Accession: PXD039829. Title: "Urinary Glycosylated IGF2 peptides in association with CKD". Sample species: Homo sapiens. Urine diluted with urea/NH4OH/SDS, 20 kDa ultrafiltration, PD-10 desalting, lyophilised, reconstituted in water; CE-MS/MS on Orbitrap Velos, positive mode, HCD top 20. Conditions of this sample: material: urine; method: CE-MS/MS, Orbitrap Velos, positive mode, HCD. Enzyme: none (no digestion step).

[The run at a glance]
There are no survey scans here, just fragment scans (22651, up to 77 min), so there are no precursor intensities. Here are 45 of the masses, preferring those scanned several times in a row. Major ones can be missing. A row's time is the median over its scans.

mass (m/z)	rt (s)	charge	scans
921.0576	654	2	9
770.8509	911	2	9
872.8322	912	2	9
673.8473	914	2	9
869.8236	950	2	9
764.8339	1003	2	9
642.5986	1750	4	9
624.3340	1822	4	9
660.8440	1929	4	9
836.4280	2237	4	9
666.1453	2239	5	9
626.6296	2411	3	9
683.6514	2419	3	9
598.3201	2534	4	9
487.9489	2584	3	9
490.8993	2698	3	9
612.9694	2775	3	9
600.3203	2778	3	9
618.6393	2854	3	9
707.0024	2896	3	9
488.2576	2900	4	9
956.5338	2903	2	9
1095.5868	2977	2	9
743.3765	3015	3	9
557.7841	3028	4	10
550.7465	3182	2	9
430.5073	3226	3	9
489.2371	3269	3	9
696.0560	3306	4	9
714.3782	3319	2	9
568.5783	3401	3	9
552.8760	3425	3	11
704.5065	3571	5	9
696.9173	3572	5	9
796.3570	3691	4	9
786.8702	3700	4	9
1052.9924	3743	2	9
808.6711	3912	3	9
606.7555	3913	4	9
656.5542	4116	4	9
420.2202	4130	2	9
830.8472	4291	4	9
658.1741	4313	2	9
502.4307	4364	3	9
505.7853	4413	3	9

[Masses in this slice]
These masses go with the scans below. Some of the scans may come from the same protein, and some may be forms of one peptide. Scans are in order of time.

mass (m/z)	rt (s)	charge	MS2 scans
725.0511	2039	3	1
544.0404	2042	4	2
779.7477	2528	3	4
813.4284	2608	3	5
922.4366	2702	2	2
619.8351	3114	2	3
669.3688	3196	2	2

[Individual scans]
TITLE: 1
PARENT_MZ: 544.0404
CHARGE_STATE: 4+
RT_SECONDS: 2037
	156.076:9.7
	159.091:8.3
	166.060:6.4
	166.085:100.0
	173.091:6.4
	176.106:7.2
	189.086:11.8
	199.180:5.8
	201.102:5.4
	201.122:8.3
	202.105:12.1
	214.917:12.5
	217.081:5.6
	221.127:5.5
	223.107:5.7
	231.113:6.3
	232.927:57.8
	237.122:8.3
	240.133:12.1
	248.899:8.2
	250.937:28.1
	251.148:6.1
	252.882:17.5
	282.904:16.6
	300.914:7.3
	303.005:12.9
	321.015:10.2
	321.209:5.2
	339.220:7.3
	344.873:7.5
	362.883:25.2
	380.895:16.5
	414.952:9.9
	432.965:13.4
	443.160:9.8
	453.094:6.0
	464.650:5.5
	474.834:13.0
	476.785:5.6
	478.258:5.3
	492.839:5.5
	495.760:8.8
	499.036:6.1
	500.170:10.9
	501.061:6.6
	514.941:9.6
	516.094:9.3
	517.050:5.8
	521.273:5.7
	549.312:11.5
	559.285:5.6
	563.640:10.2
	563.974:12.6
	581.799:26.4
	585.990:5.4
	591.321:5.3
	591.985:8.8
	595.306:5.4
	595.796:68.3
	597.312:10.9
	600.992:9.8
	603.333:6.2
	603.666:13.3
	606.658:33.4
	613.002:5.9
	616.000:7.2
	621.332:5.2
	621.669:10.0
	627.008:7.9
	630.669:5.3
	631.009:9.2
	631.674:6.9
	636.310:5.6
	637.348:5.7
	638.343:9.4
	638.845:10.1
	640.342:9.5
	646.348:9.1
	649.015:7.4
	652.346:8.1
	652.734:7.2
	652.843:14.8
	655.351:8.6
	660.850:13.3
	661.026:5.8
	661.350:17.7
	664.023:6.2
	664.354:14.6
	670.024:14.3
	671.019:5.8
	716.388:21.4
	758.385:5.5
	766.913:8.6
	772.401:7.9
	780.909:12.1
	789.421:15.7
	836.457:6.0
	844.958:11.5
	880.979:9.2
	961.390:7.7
Peptide matches:
* YSRTQTPRAELKEKFTAF (confidence 0.99)
Source protein: Prostaglandin-H2 D-isomerase (PTGDS, P41222)
Matched peaks:
- y1, 166.085
- b10 2+, 595.796
- b12 2+, 716.388
- b17 3+, 670.024
- b14 3+ isotope, 563.974
- b13 2+, 780.909
- b14 2+, 844.958
- b14 3+, 563.640
- b16 3+, 646.348
- b8 2+, 495.760
- y2, 237.122
- b11 2+, 652.346
- b13-NH3 2+, 772.401
- a2, 223.107
- b5, 636.310

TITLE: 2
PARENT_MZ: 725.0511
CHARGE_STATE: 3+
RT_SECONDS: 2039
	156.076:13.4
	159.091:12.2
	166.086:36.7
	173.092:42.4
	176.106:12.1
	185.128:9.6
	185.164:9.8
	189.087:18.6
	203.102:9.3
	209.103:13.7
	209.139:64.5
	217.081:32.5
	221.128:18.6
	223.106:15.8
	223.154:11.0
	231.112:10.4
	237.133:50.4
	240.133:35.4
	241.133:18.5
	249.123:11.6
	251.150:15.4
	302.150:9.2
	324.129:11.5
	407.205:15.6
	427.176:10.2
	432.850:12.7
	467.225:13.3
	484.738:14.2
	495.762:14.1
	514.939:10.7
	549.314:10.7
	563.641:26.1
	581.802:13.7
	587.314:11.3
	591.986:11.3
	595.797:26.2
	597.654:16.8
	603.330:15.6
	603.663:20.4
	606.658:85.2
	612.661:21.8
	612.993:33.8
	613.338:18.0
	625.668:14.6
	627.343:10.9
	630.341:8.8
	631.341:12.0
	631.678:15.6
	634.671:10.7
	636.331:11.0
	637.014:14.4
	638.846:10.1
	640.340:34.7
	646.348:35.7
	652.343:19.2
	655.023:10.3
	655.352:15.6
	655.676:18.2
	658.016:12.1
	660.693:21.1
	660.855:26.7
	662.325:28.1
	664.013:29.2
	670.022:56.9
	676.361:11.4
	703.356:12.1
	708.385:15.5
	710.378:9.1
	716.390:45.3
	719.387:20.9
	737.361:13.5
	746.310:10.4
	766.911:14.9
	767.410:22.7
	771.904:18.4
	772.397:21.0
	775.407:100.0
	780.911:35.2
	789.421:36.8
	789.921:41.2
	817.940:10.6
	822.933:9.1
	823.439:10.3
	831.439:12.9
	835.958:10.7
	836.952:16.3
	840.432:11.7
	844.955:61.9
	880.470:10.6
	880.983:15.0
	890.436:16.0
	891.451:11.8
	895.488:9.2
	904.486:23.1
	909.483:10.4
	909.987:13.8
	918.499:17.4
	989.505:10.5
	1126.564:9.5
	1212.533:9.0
Same neutral mass as scan 1, at another charge and at about the same time. Recurring here: that scan's b8 2+, b10 2+, b11 2+, b12 2+, b13 2+, b14 2+ and y1.
Peptide matches:
* YSRTQTPRAELKEKFTAF (confidence 0.99)
Source protein: Prostaglandin-H2 D-isomerase (PTGDS, P41222)
Matched peaks:
- b14 2+, 844.955
- b12 2+, 716.390
- y1, 166.086
- b13 2+, 780.911
- b10 2+, 595.797
- b13-NH3 2+, 772.397
- precursor-NH3 3+, 719.387
- b11 2+, 652.343
- b13-H2O 2+, 771.904
- y5, 613.338
- b15 2+, 918.499
- a2, 223.106
- b3, 407.205
- b8 2+, 495.762
- b15-NH3 2+, 909.987
- b6, 737.361
- y4-H2O, 467.225
- b14-H2O 2+, 835.958
- b15-H2O 2+, 909.483
- y12-NH3 2+, 710.378

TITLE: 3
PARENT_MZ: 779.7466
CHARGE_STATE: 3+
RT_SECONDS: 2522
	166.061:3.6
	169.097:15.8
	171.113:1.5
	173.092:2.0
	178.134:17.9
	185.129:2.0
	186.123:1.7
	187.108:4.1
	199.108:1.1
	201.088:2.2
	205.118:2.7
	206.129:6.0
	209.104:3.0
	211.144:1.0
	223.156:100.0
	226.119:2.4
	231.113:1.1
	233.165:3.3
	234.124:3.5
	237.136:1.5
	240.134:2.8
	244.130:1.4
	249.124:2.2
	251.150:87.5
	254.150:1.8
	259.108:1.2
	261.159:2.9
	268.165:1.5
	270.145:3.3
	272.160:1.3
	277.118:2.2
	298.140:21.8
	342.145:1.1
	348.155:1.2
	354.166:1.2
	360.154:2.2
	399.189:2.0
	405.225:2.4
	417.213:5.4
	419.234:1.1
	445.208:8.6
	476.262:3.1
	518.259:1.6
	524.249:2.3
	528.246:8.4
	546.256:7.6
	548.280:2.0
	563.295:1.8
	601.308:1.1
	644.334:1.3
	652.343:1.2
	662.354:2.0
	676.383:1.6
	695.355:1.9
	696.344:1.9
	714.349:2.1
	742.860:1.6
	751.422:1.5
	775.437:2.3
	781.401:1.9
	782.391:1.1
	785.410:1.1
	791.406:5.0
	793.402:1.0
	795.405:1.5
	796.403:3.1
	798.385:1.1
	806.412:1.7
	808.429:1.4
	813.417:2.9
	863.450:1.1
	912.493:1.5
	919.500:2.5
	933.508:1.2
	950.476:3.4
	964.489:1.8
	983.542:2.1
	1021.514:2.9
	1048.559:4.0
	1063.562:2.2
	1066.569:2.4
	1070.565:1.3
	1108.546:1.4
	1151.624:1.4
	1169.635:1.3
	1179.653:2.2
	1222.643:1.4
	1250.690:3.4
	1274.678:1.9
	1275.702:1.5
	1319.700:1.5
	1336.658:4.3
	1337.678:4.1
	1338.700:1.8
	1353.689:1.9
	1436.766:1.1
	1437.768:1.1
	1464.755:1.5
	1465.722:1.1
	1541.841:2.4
Peptide matches:
* HLPAEFTPAVHASLDKFLASVS (confidence 0.99)
Source protein: Hemoglobin subunit alpha (HBA1, P69905) (or a close relative)
Matched peaks:
- a2, 223.156
- b2, 251.150
- internal PAE, 298.140
- internal PA, 169.097
- internal PAEF, 445.208
- internal PAEFT, 546.256
- internal FTPA, 417.213
- y2-H2O, 187.108
- y10-H2O, 1048.559
- internal TPA, 270.145
- internal FL-CO, 233.165
- y5, 476.262
- b7, 796.403
- internal HA, 209.104
- y16-NH3 2+, 813.417
- internal FL, 261.159
- y2, 205.118
- y10, 1066.569
- internal PAVH, 405.225
- y15, 1541.841
- internal AE, 201.088
- b10, 1063.562
- internal EF, 277.118
- internal FT, 249.124
- internal AE-CO, 173.092
- internal LA, 185.129
- b5, 548.280
- b6, 695.355
- y12, 1274.678
- b9, 964.489
- internal PAVHAS, 563.295
- internal ASL-H2O, 254.150
- internal VH, 237.136
- internal AV, 171.113
- internal PAV, 268.165
- y7, 751.422
- internal DK, 244.130
- internal ASL, 272.160
- internal AEF, 348.155
- internal EF-H2O, 259.108
- b4, 419.234
- internal FT-H2O, 231.113
- internal TP, 199.108
- internal LP, 211.144

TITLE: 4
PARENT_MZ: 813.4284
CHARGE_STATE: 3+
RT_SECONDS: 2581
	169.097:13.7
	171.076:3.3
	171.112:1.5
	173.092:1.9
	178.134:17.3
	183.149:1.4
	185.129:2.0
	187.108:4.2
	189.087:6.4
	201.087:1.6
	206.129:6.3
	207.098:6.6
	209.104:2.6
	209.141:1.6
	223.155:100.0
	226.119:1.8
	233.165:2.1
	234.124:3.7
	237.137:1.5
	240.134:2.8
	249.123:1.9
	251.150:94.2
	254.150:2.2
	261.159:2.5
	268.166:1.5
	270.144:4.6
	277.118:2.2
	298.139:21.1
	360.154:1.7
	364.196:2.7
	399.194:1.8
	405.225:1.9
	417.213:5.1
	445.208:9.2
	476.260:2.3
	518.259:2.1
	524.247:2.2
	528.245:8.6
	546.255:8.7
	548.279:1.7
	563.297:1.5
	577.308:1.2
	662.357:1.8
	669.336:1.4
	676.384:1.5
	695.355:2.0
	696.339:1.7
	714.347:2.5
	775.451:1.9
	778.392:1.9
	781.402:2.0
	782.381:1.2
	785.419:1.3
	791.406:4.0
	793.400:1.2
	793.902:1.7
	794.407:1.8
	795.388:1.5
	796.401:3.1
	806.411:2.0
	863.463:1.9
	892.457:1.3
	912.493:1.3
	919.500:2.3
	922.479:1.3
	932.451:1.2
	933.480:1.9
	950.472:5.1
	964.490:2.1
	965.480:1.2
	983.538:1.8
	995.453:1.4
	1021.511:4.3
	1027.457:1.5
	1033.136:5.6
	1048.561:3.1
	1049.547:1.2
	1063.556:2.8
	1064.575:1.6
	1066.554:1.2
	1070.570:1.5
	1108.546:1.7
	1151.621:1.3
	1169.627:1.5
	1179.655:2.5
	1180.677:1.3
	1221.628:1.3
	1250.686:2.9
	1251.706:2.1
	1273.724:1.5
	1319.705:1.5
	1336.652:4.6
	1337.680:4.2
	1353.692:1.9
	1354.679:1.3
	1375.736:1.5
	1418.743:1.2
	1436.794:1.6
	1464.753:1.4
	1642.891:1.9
Against scan 3, this peptide measures about 101.05 Da heavier. Recurring here: that scan's b2, b5, b6, b7, b9 and b10. Shifted by that mass: scan 3's y5 to 577.308 (y6 here), y12 to 1375.736 (y13 here), y15 to 1642.891 (y16 here).
Peptide matches:
* HLPAEFTPAVHASLDKFLASVST (confidence 0.90)
Source protein: Hemoglobin subunit alpha (HBA1, P69905) (or a close relative)
Matched peaks:
- a2, 223.155
- b2, 251.150
- internal PAE, 298.139
- internal PA, 169.097
- internal PAEF, 445.208
- internal PAEFT, 546.255
- y2, 207.098
- y2-H2O, 189.087
- internal FTPA, 417.213
- y9-NH3, 950.472
- internal TPA, 270.144
- internal SV, 187.108
- b7, 796.401
- b10, 1063.556
- internal HA, 209.104
- internal FL, 261.159
- internal PAVHA, 476.260
- internal EF, 277.118
- internal FL-CO, 233.165
- b9, 964.490
- internal LA, 185.129
- b6, 695.355
- b7-H2O, 778.392
- internal FT, 249.123
- y16, 1642.891
- y17-H2O 2+, 863.463
- internal PAVH, 405.225
- internal AE-CO, 173.092
- b15 2+ isotope, 794.407
- b5, 548.279
- b15 2+, 793.902
- internal VH-CO, 209.141
- internal AE, 201.087
- internal PAV, 268.166
- y13, 1375.736
- internal VH, 237.137
- internal AV, 171.112
- internal PAVHAS, 563.297
- y12-NH3, 1221.628
- b17-H2O 2+, 922.479
- y6, 577.308

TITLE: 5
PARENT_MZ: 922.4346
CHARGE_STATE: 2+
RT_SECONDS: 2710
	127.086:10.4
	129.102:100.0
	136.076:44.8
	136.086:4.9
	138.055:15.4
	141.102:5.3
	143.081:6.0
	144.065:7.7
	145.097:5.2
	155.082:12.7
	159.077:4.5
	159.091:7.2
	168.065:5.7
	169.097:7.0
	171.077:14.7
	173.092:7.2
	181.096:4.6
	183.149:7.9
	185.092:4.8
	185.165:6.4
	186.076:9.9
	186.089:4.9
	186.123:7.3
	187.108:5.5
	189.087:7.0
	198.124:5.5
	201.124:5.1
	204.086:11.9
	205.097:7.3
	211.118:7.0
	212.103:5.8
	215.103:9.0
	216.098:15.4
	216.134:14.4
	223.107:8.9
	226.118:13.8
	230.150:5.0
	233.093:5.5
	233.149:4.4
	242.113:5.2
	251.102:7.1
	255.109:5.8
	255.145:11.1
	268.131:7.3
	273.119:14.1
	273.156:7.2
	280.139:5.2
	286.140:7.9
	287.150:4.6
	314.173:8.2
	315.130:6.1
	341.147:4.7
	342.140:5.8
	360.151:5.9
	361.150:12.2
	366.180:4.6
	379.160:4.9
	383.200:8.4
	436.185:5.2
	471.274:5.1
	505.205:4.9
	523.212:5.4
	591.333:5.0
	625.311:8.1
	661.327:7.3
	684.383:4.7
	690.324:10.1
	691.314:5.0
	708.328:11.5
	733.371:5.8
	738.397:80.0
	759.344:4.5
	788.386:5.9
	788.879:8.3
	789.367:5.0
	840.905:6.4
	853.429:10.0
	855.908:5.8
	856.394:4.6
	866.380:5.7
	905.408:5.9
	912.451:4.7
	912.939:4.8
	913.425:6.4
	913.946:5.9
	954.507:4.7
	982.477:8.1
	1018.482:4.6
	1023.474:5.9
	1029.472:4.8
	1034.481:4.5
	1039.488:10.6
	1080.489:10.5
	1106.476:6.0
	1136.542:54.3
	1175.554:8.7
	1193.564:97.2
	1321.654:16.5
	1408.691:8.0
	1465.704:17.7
Peptide matches:
* YSQGSKGPGEDFRMATL (confidence 0.99)
Source protein: Prostaglandin-H2 D-isomerase (PTGDS, P41222)
Matched peaks:
- y11, 1193.564
- y6, 738.397
- y10, 1136.542
- Y immonium, 136.076
- y14, 1465.704
- y12, 1321.654
- internal SQ, 216.098
- internal SK, 216.134
- internal SQG, 273.119
- internal GP, 155.082
- b3-H2O, 361.150
- b7, 708.328
- internal GSK-H2O, 255.145
- y9, 1039.488
- internal GP-CO, 127.086
- b7-H2O, 690.324
- y7, 853.429
- a2, 223.107
- y11-H2O, 1175.554
- y15-NH3 2+, 788.879
- y8, 982.477
- y13, 1408.691
- y12 2+, 661.327
- internal KG, 186.123
- internal GSK, 273.156
- internal AT, 173.092
- b2, 251.102
- y16 2+, 840.905
- precursor-H2O 2+, 913.425
- b11, 1106.476
- internal SQGS, 360.151
- y15-H2O 2+, 788.386
- internal GPG, 212.103
- internal SQG-H2O, 255.109
- y14 2+, 733.371
- internal SK-H2O, 198.124
- b2-H2O, 233.093
- b5, 523.212
- internal AT-CO, 145.097
- b4, 436.185
- b7-NH3, 691.314
- y5, 591.333
- b5-H2O, 505.205
- internal QG, 186.089
- b3, 379.160
- internal GPGE, 341.147
- y2, 233.149

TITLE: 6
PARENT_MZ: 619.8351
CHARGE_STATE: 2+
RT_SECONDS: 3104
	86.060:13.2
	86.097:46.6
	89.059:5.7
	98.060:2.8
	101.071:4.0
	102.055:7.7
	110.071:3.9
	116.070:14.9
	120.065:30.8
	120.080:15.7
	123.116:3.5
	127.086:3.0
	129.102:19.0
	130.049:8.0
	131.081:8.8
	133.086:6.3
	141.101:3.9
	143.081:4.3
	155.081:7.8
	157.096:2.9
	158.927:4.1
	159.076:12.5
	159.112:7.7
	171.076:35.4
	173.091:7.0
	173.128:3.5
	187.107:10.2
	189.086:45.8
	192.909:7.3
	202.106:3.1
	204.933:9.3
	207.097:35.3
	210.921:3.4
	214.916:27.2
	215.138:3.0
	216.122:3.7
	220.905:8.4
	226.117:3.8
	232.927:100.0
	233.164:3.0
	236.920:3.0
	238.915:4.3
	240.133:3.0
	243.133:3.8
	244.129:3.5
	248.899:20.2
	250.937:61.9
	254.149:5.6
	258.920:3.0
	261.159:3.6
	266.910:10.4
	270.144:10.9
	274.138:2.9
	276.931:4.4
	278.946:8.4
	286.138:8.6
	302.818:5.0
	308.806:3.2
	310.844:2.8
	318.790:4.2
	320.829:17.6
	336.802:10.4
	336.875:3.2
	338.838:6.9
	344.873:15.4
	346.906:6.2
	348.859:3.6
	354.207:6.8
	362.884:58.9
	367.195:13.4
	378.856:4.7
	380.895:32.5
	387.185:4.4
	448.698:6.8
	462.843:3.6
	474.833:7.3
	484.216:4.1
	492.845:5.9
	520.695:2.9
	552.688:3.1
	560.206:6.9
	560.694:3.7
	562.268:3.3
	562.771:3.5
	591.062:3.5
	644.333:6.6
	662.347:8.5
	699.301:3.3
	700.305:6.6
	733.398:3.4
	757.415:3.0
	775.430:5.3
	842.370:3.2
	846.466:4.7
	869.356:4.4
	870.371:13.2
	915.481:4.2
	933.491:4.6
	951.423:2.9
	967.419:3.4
Peptide matches:
* ASLDKFLASVST (confidence 0.98)
Source protein: Hemoglobin subunit alpha (HBA1, P69905) (or a close relative)
Matched peaks:
- L/I immonium, 86.097
- y2-H2O, 189.086
- y2, 207.097
- y1, 120.065
- F immonium, 120.080
- b2, 159.076
- a2, 131.081
- b6, 662.347
- y1-H2O, 102.055
- b6-H2O, 644.333
- b3-H2O, 254.149
- b7, 775.430
- b8, 846.466
- b9, 933.491
- b4, 387.185
- b9-H2O, 915.481
- b7-H2O, 757.415
- internal SVS, 274.138

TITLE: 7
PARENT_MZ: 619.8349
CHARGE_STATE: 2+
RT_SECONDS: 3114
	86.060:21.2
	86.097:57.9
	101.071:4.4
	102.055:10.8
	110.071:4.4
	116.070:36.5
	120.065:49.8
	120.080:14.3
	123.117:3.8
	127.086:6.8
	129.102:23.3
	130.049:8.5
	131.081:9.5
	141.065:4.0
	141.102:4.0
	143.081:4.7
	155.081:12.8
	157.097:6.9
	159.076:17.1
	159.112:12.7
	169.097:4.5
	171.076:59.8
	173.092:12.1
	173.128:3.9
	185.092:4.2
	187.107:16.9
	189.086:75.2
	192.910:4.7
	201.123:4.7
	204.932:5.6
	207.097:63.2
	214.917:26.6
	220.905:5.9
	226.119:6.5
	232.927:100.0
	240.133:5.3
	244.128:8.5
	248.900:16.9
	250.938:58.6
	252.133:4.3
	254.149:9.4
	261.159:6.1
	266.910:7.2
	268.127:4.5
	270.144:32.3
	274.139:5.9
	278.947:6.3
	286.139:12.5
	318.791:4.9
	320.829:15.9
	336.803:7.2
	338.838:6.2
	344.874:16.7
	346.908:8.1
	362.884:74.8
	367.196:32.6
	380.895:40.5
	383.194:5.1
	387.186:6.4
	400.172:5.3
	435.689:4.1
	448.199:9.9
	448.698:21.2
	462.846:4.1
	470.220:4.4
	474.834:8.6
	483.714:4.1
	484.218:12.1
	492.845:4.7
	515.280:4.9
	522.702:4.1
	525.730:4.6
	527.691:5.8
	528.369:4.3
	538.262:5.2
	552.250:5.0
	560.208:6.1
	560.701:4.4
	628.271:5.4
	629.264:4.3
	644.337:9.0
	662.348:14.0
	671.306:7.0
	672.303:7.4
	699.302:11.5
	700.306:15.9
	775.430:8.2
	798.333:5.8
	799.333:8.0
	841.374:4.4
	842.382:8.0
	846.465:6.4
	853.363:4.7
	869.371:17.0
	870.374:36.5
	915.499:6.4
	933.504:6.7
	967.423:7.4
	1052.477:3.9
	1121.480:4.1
The same precursor as scan 6 and at about the same time. Shared peaks include scan 6's b2, b4, b6, b7, b8, b9, y1 and y2.
Peptide matches:
* ASLDKFLASVST (confidence 0.99)
Source protein: Hemoglobin subunit alpha (HBA1, P69905) (or a close relative)
Matched peaks:
- y2-H2O, 189.086
- y2, 207.097
- L/I immonium, 86.097
- y1, 120.065
- b2, 159.076
- F immonium, 120.080
- b6, 662.348
- y1-H2O, 102.055
- a2, 131.081
- b3-H2O, 254.149
- b6-H2O, 644.337
- b7, 775.430
- b9, 933.504
- b4, 387.186
- b8, 846.465
- b9-H2O, 915.499
- internal SVS, 274.139
- b5, 515.280
- b2-H2O, 141.065

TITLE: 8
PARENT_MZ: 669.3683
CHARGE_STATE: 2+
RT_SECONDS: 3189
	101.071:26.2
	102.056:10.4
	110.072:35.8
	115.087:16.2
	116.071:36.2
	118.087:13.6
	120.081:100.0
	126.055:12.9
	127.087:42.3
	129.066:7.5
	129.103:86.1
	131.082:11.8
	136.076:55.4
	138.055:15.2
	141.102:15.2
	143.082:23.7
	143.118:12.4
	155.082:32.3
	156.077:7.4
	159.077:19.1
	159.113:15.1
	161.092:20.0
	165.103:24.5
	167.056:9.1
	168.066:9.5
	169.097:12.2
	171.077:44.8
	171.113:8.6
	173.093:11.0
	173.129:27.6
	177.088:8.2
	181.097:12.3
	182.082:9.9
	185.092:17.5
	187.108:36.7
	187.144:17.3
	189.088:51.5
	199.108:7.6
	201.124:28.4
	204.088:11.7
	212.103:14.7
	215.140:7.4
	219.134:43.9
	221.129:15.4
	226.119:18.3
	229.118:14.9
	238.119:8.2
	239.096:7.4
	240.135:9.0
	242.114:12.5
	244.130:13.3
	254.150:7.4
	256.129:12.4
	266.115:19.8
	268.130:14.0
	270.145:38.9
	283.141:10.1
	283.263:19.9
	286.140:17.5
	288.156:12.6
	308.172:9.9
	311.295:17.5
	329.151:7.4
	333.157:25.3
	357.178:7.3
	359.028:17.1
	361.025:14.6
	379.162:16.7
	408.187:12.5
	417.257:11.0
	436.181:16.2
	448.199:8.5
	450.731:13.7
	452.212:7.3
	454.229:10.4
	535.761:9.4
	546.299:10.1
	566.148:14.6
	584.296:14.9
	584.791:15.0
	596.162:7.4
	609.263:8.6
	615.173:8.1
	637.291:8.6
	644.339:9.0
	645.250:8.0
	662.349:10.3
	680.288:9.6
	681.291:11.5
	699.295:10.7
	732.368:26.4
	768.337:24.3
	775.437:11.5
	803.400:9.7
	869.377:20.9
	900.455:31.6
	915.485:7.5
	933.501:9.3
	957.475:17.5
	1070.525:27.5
Against scan 6, the neutral mass is about 99.07 Da heavier. Recurring here: scan 6's b2, b6, b7 and b9. Shifted by that mass: that scan's y1 to 219.134 (y2 here).
Peptide matches:
* ASLDKFLASVSTV (confidence 0.99)
Source protein: Hemoglobin subunit alpha (HBA1, P69905) (or a close relative)
Matched peaks:
- F immonium, 120.081
- y2, 219.134
- y2-H2O, 201.124
- b2, 159.077
- y1, 118.087
- y3-H2O, 288.156
- a2, 131.082
- b7, 775.437
- b6, 662.349
- b9, 933.501
- b6-H2O, 644.339
- b3-H2O, 254.150

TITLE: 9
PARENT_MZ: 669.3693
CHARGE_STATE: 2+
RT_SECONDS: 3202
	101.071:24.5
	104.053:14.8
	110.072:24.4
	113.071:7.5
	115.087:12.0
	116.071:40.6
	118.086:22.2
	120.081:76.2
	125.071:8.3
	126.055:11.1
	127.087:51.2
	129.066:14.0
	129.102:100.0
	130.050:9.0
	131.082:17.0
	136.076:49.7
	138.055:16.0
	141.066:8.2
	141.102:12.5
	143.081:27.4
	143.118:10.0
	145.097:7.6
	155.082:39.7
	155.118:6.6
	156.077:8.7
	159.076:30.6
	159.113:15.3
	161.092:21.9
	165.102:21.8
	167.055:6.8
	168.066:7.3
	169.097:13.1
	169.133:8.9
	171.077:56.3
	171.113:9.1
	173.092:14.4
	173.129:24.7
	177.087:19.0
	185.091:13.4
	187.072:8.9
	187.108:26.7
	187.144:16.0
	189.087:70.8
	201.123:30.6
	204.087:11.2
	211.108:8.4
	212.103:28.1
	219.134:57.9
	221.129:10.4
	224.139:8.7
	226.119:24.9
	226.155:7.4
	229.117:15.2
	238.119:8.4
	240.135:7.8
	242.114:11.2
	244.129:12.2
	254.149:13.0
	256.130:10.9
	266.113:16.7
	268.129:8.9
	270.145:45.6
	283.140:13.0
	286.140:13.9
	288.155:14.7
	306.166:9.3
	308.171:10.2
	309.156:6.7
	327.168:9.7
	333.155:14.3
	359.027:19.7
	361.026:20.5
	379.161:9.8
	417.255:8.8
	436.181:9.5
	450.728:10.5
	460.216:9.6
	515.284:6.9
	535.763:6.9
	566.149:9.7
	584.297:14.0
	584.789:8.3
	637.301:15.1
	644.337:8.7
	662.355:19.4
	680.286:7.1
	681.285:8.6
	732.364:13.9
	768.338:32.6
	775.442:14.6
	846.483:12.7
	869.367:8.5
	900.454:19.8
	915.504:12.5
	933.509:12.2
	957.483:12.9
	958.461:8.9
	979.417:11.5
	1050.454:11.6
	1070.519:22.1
The same precursor as scan 8 and at about the same time. Recurring here: scan 8's b2, b6, b7, b9, y1 and y2.
Peptide matches:
* ASLDKFLASVSTV (confidence 0.99)
Source protein: Hemoglobin subunit alpha (HBA1, P69905) (or a close relative)
Matched peaks:
- F immonium, 120.081
- y2, 219.134
- y2-H2O, 201.123
- b2, 159.076
- y1, 118.086
- b6, 662.355
- a2, 131.082
- y3-H2O, 288.155
- b7, 775.442
- b3-H2O, 254.149
- b8, 846.483
- b9-H2O, 915.504
- b9, 933.509
- y3, 306.166
- b6-H2O, 644.337
- b2-H2O, 141.066
- b5, 515.284

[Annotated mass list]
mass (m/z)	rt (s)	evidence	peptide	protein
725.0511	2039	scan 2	YSRTQTPRAELKEKFTAF	PTGDS
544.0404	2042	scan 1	YSRTQTPRAELKEKFTAF	PTGDS
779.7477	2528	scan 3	HLPAEFTPAVHASLDKFLASVS	HBA1 (or a close relative)
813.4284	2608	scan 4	HLPAEFTPAVHASLDKFLASVST	HBA1 (or a close relative)
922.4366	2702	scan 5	YSQGSKGPGEDFRMATL	PTGDS
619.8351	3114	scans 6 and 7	ASLDKFLASVST	HBA1 (or a close relative)
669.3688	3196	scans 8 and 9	ASLDKFLASVSTV	HBA1 (or a close relative)

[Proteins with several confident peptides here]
- Scans 1, 2 and 5: 2 peptides of Prostaglandin-H2 D-isomerase (PTGDS, P41222). These scans cover residues 132-166 of its 190 residues.
- Scans 3, 4, 6, 7, 8 and 9: 4 peptides of Hemoglobin subunit alpha (HBA1, P69905). These scans cover residues 113-136 of its 142 residues.